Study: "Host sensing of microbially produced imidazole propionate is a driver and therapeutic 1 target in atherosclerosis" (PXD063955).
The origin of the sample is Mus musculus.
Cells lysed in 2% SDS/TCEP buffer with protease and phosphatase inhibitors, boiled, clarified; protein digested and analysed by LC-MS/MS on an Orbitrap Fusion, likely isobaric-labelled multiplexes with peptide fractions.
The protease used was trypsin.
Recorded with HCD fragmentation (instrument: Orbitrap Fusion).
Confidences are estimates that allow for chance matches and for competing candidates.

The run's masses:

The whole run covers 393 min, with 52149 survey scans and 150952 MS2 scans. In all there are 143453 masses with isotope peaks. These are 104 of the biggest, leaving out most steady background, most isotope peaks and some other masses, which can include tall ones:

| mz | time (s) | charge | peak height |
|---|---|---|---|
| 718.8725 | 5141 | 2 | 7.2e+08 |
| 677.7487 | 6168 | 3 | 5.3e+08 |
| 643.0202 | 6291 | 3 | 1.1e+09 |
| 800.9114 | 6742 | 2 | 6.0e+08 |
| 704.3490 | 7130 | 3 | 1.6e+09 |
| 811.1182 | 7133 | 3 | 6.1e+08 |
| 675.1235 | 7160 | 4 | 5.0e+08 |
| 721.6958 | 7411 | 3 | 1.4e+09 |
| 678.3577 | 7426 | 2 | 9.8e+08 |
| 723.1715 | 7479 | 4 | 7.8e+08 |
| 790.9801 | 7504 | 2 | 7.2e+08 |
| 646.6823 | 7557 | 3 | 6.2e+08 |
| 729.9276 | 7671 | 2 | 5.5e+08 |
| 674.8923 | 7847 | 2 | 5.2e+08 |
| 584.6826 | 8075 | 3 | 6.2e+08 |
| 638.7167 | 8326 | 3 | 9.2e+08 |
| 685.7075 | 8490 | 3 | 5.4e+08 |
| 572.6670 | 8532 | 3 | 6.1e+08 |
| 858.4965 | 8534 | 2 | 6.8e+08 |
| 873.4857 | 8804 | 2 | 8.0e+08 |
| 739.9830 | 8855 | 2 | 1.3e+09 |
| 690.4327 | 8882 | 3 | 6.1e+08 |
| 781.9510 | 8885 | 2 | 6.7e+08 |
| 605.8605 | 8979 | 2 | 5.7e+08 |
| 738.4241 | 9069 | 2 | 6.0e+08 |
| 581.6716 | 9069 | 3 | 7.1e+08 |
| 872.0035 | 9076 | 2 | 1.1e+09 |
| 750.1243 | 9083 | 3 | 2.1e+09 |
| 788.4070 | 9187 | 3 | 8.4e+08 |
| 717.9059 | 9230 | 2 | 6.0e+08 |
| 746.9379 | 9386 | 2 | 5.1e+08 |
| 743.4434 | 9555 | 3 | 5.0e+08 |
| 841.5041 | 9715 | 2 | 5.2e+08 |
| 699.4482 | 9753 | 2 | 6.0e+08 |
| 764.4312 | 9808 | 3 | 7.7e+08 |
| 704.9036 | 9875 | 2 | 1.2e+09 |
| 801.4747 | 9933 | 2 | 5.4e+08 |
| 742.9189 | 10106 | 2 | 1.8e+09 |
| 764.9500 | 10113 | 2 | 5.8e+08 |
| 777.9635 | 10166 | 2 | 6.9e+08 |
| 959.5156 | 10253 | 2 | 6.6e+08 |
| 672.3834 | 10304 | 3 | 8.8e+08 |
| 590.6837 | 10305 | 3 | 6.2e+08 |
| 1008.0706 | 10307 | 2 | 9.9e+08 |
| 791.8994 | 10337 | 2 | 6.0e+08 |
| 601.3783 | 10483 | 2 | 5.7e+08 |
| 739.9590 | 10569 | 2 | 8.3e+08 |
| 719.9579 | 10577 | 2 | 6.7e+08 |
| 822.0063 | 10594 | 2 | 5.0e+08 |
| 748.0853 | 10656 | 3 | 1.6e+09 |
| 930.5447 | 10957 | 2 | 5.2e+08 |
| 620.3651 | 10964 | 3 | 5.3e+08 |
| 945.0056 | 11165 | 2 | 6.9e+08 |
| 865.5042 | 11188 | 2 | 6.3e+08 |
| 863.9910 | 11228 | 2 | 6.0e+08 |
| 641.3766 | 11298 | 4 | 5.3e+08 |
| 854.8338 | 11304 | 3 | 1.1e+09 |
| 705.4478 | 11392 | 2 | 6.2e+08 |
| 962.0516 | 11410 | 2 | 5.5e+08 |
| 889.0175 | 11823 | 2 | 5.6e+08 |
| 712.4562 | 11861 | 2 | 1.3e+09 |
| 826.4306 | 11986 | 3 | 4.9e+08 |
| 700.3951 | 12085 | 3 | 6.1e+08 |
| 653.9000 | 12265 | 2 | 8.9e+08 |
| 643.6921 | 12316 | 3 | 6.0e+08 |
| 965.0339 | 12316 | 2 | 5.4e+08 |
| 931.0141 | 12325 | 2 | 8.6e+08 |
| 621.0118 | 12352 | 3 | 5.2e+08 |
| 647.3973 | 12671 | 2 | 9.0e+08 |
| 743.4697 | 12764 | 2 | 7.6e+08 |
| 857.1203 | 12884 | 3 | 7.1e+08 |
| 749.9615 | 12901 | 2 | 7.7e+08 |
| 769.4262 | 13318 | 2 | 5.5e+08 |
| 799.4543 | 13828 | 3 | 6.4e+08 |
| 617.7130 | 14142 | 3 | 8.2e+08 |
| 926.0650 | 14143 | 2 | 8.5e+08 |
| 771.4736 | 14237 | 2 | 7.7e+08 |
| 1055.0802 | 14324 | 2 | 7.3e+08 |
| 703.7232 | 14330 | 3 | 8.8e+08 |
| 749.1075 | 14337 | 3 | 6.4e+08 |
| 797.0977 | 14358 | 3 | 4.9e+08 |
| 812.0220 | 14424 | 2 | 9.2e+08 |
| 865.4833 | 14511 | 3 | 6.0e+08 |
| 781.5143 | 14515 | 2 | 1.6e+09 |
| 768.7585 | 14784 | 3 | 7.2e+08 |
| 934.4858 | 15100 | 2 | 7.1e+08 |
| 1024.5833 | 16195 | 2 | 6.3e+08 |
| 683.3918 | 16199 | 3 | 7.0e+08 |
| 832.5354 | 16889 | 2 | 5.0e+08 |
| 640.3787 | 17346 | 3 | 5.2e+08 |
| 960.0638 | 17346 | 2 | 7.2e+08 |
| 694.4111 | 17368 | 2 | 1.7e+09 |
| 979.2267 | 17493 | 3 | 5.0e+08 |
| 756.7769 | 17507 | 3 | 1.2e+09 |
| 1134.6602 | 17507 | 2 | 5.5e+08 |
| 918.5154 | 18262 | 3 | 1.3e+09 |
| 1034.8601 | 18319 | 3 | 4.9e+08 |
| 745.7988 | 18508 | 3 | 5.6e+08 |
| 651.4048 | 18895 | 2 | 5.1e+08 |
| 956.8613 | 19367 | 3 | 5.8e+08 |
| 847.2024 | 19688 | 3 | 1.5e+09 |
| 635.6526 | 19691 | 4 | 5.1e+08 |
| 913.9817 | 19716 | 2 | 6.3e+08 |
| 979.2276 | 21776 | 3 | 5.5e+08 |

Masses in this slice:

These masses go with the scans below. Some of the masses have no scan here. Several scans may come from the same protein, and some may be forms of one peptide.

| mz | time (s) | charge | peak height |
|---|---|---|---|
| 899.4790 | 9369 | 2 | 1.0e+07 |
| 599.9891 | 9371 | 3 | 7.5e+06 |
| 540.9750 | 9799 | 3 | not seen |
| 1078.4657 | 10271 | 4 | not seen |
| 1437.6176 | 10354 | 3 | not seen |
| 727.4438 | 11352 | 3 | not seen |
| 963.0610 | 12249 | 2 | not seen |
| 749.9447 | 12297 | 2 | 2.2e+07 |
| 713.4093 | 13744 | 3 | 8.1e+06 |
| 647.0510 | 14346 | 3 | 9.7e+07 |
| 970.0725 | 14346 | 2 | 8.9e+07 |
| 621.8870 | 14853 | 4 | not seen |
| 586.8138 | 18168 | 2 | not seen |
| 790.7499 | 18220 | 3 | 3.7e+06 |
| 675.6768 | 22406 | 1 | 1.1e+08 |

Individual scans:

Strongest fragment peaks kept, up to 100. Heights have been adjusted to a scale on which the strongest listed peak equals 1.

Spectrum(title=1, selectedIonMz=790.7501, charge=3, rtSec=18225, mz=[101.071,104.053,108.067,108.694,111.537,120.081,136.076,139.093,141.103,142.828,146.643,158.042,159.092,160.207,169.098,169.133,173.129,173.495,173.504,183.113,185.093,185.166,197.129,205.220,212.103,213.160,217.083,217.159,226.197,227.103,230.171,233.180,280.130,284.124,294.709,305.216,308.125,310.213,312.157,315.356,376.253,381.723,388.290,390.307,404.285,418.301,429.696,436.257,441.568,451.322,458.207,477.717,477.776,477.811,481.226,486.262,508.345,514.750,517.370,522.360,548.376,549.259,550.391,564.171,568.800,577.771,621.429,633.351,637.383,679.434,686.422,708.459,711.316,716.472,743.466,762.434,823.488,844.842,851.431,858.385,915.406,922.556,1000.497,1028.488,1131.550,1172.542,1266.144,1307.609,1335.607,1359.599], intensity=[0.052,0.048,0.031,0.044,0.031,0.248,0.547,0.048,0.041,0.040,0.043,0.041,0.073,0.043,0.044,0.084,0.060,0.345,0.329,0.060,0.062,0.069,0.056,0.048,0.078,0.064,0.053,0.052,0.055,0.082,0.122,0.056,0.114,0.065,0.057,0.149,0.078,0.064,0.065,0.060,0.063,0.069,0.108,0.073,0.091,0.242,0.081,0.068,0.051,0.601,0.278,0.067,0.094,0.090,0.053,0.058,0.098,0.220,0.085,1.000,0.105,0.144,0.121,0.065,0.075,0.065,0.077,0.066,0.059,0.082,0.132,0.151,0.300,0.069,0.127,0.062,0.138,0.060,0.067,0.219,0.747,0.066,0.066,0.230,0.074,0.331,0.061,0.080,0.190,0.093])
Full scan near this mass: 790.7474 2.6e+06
Best hit: [TMTpro]-MC[Carbamidomethyl]DFGISGYLVDSVAK[TMTpro] (secure)
Annotation: {"y1+": 451.322, "y2+": 522.360, "y3+": 621.429, "y4+": 708.459, "y5+": 823.488, "y6+": 922.556, "b1+": 436.257, "b3+": 711.316, "b4+": 858.385, "b5+": 915.406, "b6+": 1028.488, "b8+": 1172.542, "b9+": 1335.607, "a6+": 1000.497, "a9+": 1307.609, "internal-LV-CO": 185.166, "internal-LV": 213.160, "internal-SGY": 308.125, "M immonium": 104.053, "F immonium": 120.081, "Y immonium": 136.076, "intact tag": 305.216}

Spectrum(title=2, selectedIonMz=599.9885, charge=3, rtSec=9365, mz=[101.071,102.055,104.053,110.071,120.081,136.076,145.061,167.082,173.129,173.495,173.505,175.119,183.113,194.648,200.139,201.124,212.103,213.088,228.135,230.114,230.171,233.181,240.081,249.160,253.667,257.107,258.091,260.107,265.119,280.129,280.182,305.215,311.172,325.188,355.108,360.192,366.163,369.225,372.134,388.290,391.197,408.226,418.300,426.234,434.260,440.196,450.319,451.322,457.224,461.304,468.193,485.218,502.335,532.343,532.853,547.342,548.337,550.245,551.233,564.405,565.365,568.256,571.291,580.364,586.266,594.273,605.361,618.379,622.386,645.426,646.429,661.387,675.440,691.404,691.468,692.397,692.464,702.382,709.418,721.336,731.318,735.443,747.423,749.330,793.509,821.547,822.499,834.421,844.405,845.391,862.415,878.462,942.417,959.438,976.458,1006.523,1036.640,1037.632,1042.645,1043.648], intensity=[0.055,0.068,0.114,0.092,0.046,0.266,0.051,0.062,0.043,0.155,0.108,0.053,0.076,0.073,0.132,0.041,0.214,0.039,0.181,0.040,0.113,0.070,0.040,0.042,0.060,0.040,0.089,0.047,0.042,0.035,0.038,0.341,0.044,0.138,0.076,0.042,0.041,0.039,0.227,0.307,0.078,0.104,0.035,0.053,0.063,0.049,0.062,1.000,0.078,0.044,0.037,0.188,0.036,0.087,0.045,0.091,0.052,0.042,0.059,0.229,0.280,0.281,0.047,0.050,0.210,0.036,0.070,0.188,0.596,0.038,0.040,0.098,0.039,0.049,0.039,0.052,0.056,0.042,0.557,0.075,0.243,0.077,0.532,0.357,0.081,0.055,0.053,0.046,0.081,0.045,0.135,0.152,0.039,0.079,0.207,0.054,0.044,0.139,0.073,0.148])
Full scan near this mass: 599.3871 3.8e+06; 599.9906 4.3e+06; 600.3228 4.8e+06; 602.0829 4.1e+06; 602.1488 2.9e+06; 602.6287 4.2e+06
Best hit: C[Carbamidomethyl]PNLTYLNLSGNK[TMTpro] (secure)
Annotation: {"y1+": 451.322, "y2+": 565.365, "y3+": 622.386, "y4+": 709.418, "y5+": 822.499, "b2+": 258.091, "b3+": 372.134, "b4+": 485.218, "b5+": 586.266, "b6+": 749.330, "b7+": 862.415, "b8+": 976.458, "y2-NH3+": 548.337, "y3-NH3+": 605.361, "y4-H2O+": 691.404, "y4-NH3+": 692.397, "b2-H2O+": 240.081, "b3-NH3+": 355.108, "b4-NH3+": 468.193, "b5-H2O+": 568.256, "b6-H2O+": 731.318, "b7-H2O+": 844.405, "b7-NH3+": 845.391, "b8-NH3+": 959.438, "a4+": 457.224, "a6+": 721.336, "a7+": 834.421, "internal-SG": 145.061, "internal-LS-CO": 173.129, "internal-LS-H2O": 183.113, "internal-NL-CO": 200.139, "internal-LS": 201.124, "internal-PN": 212.103, "internal-NL": 228.135, "internal-TY": 265.119, "internal-PNL": 325.188, "internal-YLN": 391.197, "internal-PNLT": 426.234, "internal-PNLTYL": 702.382, "Y immonium": 136.076, "intact tag": 305.215}

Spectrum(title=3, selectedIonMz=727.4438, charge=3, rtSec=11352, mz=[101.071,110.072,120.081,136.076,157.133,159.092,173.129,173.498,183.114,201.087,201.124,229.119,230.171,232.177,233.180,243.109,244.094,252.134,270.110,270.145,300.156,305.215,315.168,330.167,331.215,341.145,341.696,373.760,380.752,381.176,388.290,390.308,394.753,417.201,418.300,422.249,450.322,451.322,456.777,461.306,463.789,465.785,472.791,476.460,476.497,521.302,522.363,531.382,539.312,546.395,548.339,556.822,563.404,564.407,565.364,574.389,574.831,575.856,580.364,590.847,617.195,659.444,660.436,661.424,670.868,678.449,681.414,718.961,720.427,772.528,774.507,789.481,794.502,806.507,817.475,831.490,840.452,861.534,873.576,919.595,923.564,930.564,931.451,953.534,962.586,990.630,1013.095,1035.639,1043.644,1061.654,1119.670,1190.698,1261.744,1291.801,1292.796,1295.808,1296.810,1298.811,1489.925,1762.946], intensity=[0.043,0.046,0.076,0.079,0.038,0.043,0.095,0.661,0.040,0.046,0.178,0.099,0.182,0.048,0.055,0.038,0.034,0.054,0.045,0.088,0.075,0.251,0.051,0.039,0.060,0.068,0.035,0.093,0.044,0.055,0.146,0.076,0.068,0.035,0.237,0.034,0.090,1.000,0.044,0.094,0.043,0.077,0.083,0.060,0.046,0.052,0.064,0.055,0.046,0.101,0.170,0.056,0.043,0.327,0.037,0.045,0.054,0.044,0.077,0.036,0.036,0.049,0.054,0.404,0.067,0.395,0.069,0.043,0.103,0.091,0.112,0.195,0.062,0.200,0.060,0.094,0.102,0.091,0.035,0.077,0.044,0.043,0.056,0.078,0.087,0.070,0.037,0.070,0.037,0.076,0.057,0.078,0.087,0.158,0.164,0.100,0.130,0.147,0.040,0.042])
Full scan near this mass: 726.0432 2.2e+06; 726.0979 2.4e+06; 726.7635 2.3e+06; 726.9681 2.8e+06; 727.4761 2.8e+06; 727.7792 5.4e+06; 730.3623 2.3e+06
Best hit: IK[TMTpro]DLSTVEALQNLK[TMTpro] (secure)
Annotation: {"y1+": 451.322, "y2+": 564.407, "y3+": 678.449, "y4+": 806.507, "y5+": 919.595, "y6+": 990.630, "y7+": 1119.670, "b2+": 546.395, "b3+": 661.424, "b3++": 331.215, "b4+": 774.507, "b5+": 861.534, "b6+": 962.586, "b7+": 1061.654, "b8+": 1190.698, "b9+": 1261.744, "y3-H2O+": 660.436, "y4-NH3+": 789.481, "b6-H2O++": 472.791, "b7-H2O+": 1043.644, "internal-VEA": 300.156, "internal-TVE": 330.167, "internal-DLST": 417.201, "Q immonium": 101.071, "intact tag": 305.215}

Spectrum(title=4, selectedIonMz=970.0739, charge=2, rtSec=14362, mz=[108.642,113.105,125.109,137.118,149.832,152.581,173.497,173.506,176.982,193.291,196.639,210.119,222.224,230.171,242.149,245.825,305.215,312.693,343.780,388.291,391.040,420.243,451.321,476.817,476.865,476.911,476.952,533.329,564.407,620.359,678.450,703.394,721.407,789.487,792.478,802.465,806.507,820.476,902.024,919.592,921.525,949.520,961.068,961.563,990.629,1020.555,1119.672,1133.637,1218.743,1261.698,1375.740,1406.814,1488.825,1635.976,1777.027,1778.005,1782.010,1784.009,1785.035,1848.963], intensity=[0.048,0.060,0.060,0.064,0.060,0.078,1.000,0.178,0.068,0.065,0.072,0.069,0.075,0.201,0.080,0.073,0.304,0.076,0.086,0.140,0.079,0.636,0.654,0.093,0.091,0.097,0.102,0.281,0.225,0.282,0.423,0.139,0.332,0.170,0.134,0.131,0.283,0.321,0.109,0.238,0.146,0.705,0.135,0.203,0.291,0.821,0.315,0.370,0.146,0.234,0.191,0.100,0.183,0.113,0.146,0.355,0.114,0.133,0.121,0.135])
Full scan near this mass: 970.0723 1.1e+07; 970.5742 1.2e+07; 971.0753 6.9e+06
Relative to scan 3, this peptide measures about 241.18 Da lighter. Shared peaks include that scan's y1+, y2+, y3+, y4+, y5+, y6+ and y7+. Shifted by that mass: scan 3's b3+ to 420.243 (b1+ here), b4+ to 533.329 (b2+ here), b5+ to 620.359 (b3+ here), b6+ to 721.407 (b4+ here), b7+ to 820.476 (b5+ here).
Best hit: [TMTpro]-DLSTVEALQNLK[TMTpro] (secure)
Annotation: {"y1+": 451.321, "y2+": 564.407, "y3+": 678.450, "y4+": 806.507, "y5+": 919.592, "y6+": 990.629, "y7+": 1119.672, "y8+": 1218.743, "y10+": 1406.814, "b1+": 420.243, "b2+": 533.329, "b3+": 620.359, "b4+": 721.407, "b5+": 820.476, "b6+": 949.520, "b7+": 1020.555, "b8+": 1133.637, "b9+": 1261.698, "b10+": 1375.740, "b11+": 1488.825, "y4-NH3+": 789.487, "b4-H2O+": 703.394, "b5-H2O+": 802.465, "a5+": 792.478, "a6+": 921.525, "p-H2O++": 961.068, "p-NH3++": 961.563, "internal-LQ": 242.149, "intact tag": 305.215}

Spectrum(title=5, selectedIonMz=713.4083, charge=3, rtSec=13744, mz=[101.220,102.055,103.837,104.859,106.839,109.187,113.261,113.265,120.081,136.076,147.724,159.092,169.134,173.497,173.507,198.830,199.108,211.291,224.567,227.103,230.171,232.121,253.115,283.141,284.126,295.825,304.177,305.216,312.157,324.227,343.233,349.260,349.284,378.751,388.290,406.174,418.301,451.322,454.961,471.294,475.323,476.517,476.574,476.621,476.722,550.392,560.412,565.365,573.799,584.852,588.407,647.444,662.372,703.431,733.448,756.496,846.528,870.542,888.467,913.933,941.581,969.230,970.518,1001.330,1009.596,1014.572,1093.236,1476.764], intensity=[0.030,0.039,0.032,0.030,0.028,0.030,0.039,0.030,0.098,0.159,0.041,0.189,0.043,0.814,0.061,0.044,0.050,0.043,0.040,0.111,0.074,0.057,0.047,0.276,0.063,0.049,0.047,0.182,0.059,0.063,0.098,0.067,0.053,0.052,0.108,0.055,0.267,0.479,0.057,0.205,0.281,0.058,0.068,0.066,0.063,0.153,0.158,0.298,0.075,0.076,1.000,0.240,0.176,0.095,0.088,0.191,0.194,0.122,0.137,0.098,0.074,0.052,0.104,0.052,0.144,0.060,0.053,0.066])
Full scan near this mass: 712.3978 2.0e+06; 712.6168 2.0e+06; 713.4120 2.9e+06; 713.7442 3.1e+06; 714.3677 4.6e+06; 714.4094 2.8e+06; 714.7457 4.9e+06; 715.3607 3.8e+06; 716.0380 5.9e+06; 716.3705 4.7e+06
Best hit: [TMTpro]-IGLPANANLEEFNK[TMTpro] (secure)
Annotation: {"y1+": 451.322, "y2+": 565.365, "y5+": 970.518, "b1+": 418.301, "b2+": 475.323, "b3+": 588.407, "b5+": 756.496, "b6+": 870.542, "b7+": 941.581, "a3+": 560.412, "internal-PAN": 283.141, "E immonium": 102.055, "F immonium": 120.081, "intact tag": 305.216}

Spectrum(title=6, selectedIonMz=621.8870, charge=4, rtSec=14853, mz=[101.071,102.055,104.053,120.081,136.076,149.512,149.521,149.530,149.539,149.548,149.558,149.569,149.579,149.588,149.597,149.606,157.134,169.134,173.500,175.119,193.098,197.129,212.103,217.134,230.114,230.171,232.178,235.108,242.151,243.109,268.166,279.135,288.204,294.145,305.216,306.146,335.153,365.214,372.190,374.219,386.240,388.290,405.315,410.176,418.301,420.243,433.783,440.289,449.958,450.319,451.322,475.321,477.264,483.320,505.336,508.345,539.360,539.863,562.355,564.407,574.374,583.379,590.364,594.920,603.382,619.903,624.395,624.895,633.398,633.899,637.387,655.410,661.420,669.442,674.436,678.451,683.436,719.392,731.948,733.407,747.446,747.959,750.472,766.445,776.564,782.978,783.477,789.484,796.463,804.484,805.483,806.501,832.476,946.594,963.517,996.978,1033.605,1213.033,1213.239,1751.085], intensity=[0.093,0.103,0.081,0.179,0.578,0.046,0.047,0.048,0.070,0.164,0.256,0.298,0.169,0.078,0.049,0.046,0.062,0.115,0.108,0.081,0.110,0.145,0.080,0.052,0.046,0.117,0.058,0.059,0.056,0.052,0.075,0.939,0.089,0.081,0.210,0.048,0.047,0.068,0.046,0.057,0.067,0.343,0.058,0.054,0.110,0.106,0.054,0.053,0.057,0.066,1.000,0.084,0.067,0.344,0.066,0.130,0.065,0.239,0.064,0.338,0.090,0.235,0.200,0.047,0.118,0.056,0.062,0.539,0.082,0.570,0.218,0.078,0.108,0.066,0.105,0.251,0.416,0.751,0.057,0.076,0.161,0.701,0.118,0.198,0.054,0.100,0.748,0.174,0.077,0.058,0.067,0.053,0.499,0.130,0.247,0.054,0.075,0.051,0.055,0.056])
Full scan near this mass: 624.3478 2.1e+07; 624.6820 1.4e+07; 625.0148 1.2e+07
Against scan 3, this peptide measures about 304.21 Da heavier. Shared peaks include scan 3's y1+, y2+ and y3+. Shifted by that mass, divided by the ion's charge: scan 3's b3++ to 483.320.
Best hit: [TMTpro]-IK[TMTpro]DLSTVEALQNLK[TMTpro] (secure)
Annotation: {"y1+": 451.322, "y2+": 564.407, "y3+": 678.451, "b1+": 418.301, "b3++": 483.320, "b4++": 539.863, "b5++": 583.379, "b6++": 633.899, "b7++": 683.436, "b8++": 747.959, "b9++": 783.477, "y3-NH3+": 661.420, "y4-NH3+": 789.484, "b5-H2O++": 574.374, "b6-H2O++": 624.895, "b7-H2O++": 674.436, "Q immonium": 101.071, "E immonium": 102.055, "intact tag": 305.216}

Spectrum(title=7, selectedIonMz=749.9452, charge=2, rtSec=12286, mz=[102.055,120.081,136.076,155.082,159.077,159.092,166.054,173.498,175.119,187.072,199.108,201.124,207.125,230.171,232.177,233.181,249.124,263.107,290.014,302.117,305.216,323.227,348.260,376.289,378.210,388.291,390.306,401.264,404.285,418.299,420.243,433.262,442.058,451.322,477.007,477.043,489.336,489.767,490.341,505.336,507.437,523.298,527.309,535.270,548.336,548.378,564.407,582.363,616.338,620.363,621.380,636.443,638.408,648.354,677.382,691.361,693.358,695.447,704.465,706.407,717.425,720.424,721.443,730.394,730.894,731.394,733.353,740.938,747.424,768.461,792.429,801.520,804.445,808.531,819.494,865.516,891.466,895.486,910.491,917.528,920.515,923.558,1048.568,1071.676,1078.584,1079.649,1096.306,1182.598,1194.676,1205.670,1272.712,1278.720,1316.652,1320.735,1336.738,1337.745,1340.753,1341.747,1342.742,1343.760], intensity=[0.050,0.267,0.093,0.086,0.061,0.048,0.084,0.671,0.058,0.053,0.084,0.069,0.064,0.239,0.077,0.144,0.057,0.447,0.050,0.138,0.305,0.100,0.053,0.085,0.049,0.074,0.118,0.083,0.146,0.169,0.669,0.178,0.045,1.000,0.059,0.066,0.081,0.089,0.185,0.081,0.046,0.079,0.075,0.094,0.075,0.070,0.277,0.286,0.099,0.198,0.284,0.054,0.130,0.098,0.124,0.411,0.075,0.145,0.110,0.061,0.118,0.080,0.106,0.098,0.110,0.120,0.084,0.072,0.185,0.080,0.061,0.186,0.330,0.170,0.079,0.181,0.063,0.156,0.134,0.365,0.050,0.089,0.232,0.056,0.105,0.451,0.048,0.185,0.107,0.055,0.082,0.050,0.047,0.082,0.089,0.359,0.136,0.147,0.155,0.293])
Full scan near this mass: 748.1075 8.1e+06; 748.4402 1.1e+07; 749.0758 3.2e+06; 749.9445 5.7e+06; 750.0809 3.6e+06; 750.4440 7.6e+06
Best hit: [TMTpro]-N[Deamidated]GVDLLMK[TMTpro] (secure)
Annotation: {"y1+": 451.322, "y2+": 582.363, "y3+": 695.447, "y4+": 808.531, "y5+": 923.558, "y7+": 1079.649, "b1+": 420.243, "b4+": 691.361, "b5+": 804.445, "b6+": 917.528, "b7+": 1048.568, "a3+": 548.336, "p-H2O++": 740.938, "intact tag": 305.216}

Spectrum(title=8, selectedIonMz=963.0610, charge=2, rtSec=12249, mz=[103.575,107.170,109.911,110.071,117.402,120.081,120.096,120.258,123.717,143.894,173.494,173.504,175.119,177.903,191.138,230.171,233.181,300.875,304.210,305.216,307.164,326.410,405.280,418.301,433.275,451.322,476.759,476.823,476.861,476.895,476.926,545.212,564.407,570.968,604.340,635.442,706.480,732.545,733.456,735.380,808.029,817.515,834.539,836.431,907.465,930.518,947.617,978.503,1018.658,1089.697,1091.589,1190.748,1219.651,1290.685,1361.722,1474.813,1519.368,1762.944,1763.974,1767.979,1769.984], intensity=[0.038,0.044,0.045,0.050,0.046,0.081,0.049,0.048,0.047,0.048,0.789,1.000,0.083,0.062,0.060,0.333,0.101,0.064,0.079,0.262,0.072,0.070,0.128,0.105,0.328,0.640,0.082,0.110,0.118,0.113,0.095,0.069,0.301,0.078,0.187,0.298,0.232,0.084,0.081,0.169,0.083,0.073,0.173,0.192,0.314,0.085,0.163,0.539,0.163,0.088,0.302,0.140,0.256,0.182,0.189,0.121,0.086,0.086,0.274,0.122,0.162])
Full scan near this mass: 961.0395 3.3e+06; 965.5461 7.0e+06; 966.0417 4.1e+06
Best hit: [TMTpro]-QGNMTAALQAALK[TMTpro] (secure)
Annotation: {"y1+": 451.322, "y2+": 564.407, "y3+": 635.442, "y4+": 706.480, "y5+": 834.539, "y6+": 947.617, "y7+": 1018.658, "y8+": 1089.697, "y9+": 1190.748, "b1+": 433.275, "b3+": 604.340, "b4+": 735.380, "b5+": 836.431, "b6+": 907.465, "b7+": 978.503, "b8+": 1091.589, "b9+": 1219.651, "b10+": 1290.685, "b11+": 1361.722, "b12+": 1474.813, "y5-NH3+": 817.515, "a1+": 405.280, "intact tag": 305.216}

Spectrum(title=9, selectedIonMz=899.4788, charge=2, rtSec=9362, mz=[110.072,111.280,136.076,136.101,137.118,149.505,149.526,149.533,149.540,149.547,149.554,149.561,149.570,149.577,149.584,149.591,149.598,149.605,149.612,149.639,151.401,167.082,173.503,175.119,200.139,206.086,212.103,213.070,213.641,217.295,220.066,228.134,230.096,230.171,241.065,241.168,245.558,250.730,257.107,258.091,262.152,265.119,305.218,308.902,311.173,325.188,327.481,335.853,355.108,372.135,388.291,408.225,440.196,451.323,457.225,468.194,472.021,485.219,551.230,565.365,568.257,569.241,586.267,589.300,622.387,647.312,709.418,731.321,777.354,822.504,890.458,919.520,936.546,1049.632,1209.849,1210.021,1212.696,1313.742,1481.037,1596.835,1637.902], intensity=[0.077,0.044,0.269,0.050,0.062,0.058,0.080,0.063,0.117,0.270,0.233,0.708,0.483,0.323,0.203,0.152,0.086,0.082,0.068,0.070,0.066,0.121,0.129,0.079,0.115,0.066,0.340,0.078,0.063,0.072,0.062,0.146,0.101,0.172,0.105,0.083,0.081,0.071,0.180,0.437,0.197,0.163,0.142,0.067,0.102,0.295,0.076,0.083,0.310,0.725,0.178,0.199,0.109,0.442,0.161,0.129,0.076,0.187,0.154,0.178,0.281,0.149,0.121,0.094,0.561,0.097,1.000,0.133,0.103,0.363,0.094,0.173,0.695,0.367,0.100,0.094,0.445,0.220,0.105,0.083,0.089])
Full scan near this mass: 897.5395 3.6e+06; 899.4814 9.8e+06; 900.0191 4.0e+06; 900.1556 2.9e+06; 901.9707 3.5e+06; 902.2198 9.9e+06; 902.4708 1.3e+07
The same neutral mass as scan 2, in a different charge state and at about the same time. Recurring here: that scan's b3+, b4+, b5+, y1+, y2+, y3+, y4+ and y5+.
Best hit: C[Carbamidomethyl]PNLTYLNLSGNK[TMTpro] (secure)
Annotation: {"y1+": 451.323, "y2+": 565.365, "y3+": 622.387, "y4+": 709.418, "y5+": 822.504, "y6+": 936.546, "y7+": 1049.632, "y8+": 1212.696, "y9+": 1313.742, "b2+": 258.091, "b3+": 372.135, "b4+": 485.219, "b5+": 586.267, "y6-NH3+": 919.520, "b3-NH3+": 355.108, "b4-NH3+": 468.194, "b5-H2O+": 568.257, "b5-NH3+": 569.241, "b6-H2O+": 731.321, "a2+": 230.096, "a4+": 457.225, "internal-NL-CO": 200.139, "internal-PN": 212.103, "internal-NL": 228.134, "internal-TY": 265.119, "internal-PNL": 325.188, "internal-PNLTY": 589.300, "Y immonium": 136.076}

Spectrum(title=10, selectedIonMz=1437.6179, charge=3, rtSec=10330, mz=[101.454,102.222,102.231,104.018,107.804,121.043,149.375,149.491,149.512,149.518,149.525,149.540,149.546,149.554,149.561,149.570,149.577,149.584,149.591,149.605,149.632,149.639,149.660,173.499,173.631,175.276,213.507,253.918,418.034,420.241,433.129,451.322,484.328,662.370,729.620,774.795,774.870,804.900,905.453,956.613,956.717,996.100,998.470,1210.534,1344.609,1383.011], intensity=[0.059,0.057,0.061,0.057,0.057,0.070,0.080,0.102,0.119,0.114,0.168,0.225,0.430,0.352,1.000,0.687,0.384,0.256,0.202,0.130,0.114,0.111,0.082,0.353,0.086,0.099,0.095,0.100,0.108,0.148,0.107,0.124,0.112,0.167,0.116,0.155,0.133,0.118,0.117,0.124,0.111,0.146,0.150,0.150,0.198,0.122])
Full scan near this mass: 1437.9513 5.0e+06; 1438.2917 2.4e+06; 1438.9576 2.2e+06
Best hit: [TMTpro]-DEIQDEEDDDDYVDEGEEEEEEEEEGLRGEK[TMTpro] (uncertain)
Annotation: {"y1+": 451.322, "y11++": 804.900, "y14++": 998.470, "y20++": 1344.609, "b1+": 420.241, "b3+": 662.370, "b5+": 905.453}

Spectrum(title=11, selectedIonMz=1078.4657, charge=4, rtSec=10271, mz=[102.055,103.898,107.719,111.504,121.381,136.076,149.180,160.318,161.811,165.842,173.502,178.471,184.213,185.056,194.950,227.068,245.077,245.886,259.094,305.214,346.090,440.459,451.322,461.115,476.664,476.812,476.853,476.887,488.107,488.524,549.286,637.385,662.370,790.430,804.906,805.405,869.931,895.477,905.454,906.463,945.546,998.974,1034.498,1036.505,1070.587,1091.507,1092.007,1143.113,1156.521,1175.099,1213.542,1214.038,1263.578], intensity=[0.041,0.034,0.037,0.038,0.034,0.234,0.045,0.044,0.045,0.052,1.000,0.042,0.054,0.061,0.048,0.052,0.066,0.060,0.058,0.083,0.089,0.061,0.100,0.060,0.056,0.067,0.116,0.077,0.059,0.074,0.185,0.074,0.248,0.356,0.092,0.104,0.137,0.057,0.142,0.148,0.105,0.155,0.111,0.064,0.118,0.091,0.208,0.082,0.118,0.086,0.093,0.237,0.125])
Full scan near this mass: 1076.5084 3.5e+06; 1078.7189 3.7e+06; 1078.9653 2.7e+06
Best hit: [TMTpro]-DEIQDEEDDDDYVDEGEEEEEEEEEGLRGEK[TMTpro] (probable)
Annotation: {"y1+": 451.322, "y3+": 637.385, "y11++": 804.906, "y16++": 1091.507, "y18++": 1213.542, "b2+": 549.286, "b3+": 662.370, "b4+": 790.430, "b5+": 905.454, "b6+": 1034.498, "internal-DDD": 346.090, "internal-DDDD": 461.115, "E immonium": 102.055, "Y immonium": 136.076, "intact tag": 305.214, "y11++ isotope": 805.405, "b5+ isotope": 906.463, "y16++ isotope": 1092.007, "y18++ isotope": 1214.038}

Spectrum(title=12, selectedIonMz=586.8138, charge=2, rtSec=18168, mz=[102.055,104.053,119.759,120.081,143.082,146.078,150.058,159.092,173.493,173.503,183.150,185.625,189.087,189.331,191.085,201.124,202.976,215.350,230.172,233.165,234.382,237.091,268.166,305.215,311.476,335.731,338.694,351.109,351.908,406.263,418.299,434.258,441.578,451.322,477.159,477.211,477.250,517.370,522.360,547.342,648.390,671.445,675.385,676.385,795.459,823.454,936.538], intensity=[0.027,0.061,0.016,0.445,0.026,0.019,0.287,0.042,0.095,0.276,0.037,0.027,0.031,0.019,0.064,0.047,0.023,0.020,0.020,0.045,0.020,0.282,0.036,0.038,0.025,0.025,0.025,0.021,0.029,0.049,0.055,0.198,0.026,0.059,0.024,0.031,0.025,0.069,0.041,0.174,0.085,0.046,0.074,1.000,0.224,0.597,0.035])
Best hit: [TMTpro]-ELEFLSM (secure)
Annotation: {"y1+": 150.058, "y2+": 237.091, "b1+": 434.258, "b2+": 547.342, "b3+": 676.385, "b4+": 823.454, "b5+": 936.538, "a1+": 406.263, "a3+": 648.390, "a4+": 795.459, "internal-LS": 201.124, "E immonium": 102.055, "M immonium": 104.053, "F immonium": 120.081, "intact tag": 305.215}

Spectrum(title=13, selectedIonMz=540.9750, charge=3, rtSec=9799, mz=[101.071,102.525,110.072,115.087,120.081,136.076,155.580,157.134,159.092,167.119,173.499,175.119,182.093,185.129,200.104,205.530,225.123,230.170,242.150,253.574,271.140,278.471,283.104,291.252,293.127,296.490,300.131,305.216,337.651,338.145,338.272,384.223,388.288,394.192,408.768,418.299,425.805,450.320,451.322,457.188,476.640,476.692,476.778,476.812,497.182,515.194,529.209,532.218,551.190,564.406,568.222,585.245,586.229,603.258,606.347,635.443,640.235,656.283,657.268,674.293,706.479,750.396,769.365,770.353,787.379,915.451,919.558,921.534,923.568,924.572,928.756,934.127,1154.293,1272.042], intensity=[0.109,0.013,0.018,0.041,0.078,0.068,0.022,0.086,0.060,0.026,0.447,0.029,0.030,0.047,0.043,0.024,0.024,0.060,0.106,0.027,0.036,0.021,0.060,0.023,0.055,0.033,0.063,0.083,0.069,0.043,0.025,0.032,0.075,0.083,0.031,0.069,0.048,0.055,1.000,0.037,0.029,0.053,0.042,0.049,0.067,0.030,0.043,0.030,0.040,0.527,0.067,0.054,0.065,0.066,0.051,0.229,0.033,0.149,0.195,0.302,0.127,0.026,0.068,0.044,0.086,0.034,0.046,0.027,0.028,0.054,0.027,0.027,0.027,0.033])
Compared with scan 8, the neutral mass is about 304.20 Da lighter. Shared peaks include scan 8's y1+, y2+, y3+ and y4+. Shifted by that mass: that scan's b3+ to 300.131, b5+ to 532.218, b6+ to 603.258, b7+ to 674.293, b8+ to 787.379.
Best hit: QGNMTAALQAALK[TMTpro] (secure)
Annotation: {"y1+": 451.322, "y2+": 564.406, "y3+": 635.443, "y4+": 706.479, "b3+": 300.131, "b5+": 532.218, "b6+": 603.258, "b7+": 674.293, "b8+": 787.379, "b3-NH3+": 283.104, "b5-NH3+": 515.194, "b6-H2O+": 585.245, "b6-NH3+": 586.229, "b7-H2O+": 656.283, "b7-NH3+": 657.268, "b8-H2O+": 769.365, "b8-NH3+": 770.353, "a1+": 101.071, "internal-AL-CO": 157.134, "internal-AL": 185.129, "internal-QA": 200.104, "internal-LQ": 242.150, "internal-QAA": 271.140, "internal-AALQ": 384.223, "intact tag": 305.216}

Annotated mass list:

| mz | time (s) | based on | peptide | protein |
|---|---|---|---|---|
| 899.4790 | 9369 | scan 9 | C[Carbamidomethyl]PNLTYLNLSGNK[TMTpro] | Anp32e |
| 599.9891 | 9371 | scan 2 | C[Carbamidomethyl]PNLTYLNLSGNK[TMTpro] | Anp32e |
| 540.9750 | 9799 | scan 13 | QGNMTAALQAALK[TMTpro] | Arpc5 |
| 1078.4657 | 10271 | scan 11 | [TMTpro]-DEIQDEEDDDDYVDEGEEEEEEEEEGLRGEK[TMTpro] | Anp32e |
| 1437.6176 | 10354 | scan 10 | [TMTpro]-DEIQDEEDDDDYVDEGEEEEEEEEEGLRGEK[TMTpro] (uncertain) | Anp32e, if the peptide is right |
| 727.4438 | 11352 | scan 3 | IK[TMTpro]DLSTVEALQNLK[TMTpro] | Anp32e |
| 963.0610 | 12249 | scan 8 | [TMTpro]-QGNMTAALQAALK[TMTpro] | Arpc5 |
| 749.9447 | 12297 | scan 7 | [TMTpro]-N[Deamidated]GVDLLMK[TMTpro] | Arpc5 |
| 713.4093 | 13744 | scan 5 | [TMTpro]-IGLPANANLEEFNK[TMTpro] | Trnt1 |
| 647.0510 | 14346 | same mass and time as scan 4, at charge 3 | [TMTpro]-DLSTVEALQNLK[TMTpro] | Anp32e |
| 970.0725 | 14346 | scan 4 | [TMTpro]-DLSTVEALQNLK[TMTpro] | Anp32e |
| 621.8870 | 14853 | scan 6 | [TMTpro]-IK[TMTpro]DLSTVEALQNLK[TMTpro] | Anp32e |
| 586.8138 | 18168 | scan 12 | [TMTpro]-ELEFLSM | Anp32e |
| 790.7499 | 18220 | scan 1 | [TMTpro]-MC[Carbamidomethyl]DFGISGYLVDSVAK[TMTpro] | Map2k3 (or a close relative) |
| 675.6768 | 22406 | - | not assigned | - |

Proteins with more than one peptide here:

- Scans 2, 3, 4, 6, 9, 11 and 12: 5 peptides of Acidic leucine-rich nuclear phosphoprotein 32 family member E (Anp32e, P97822). These scans cover residues 43-49, 87-113 and 216-246 of its 260 residues. Scan 10 may belong here too.
- Scans 7, 8 and 13: 2 peptides of Actin-related protein 2/3 complex subunit 5 (Arpc5, Q9CPW4). These scans cover residues 48-60 and 101-108 of its 151 residues.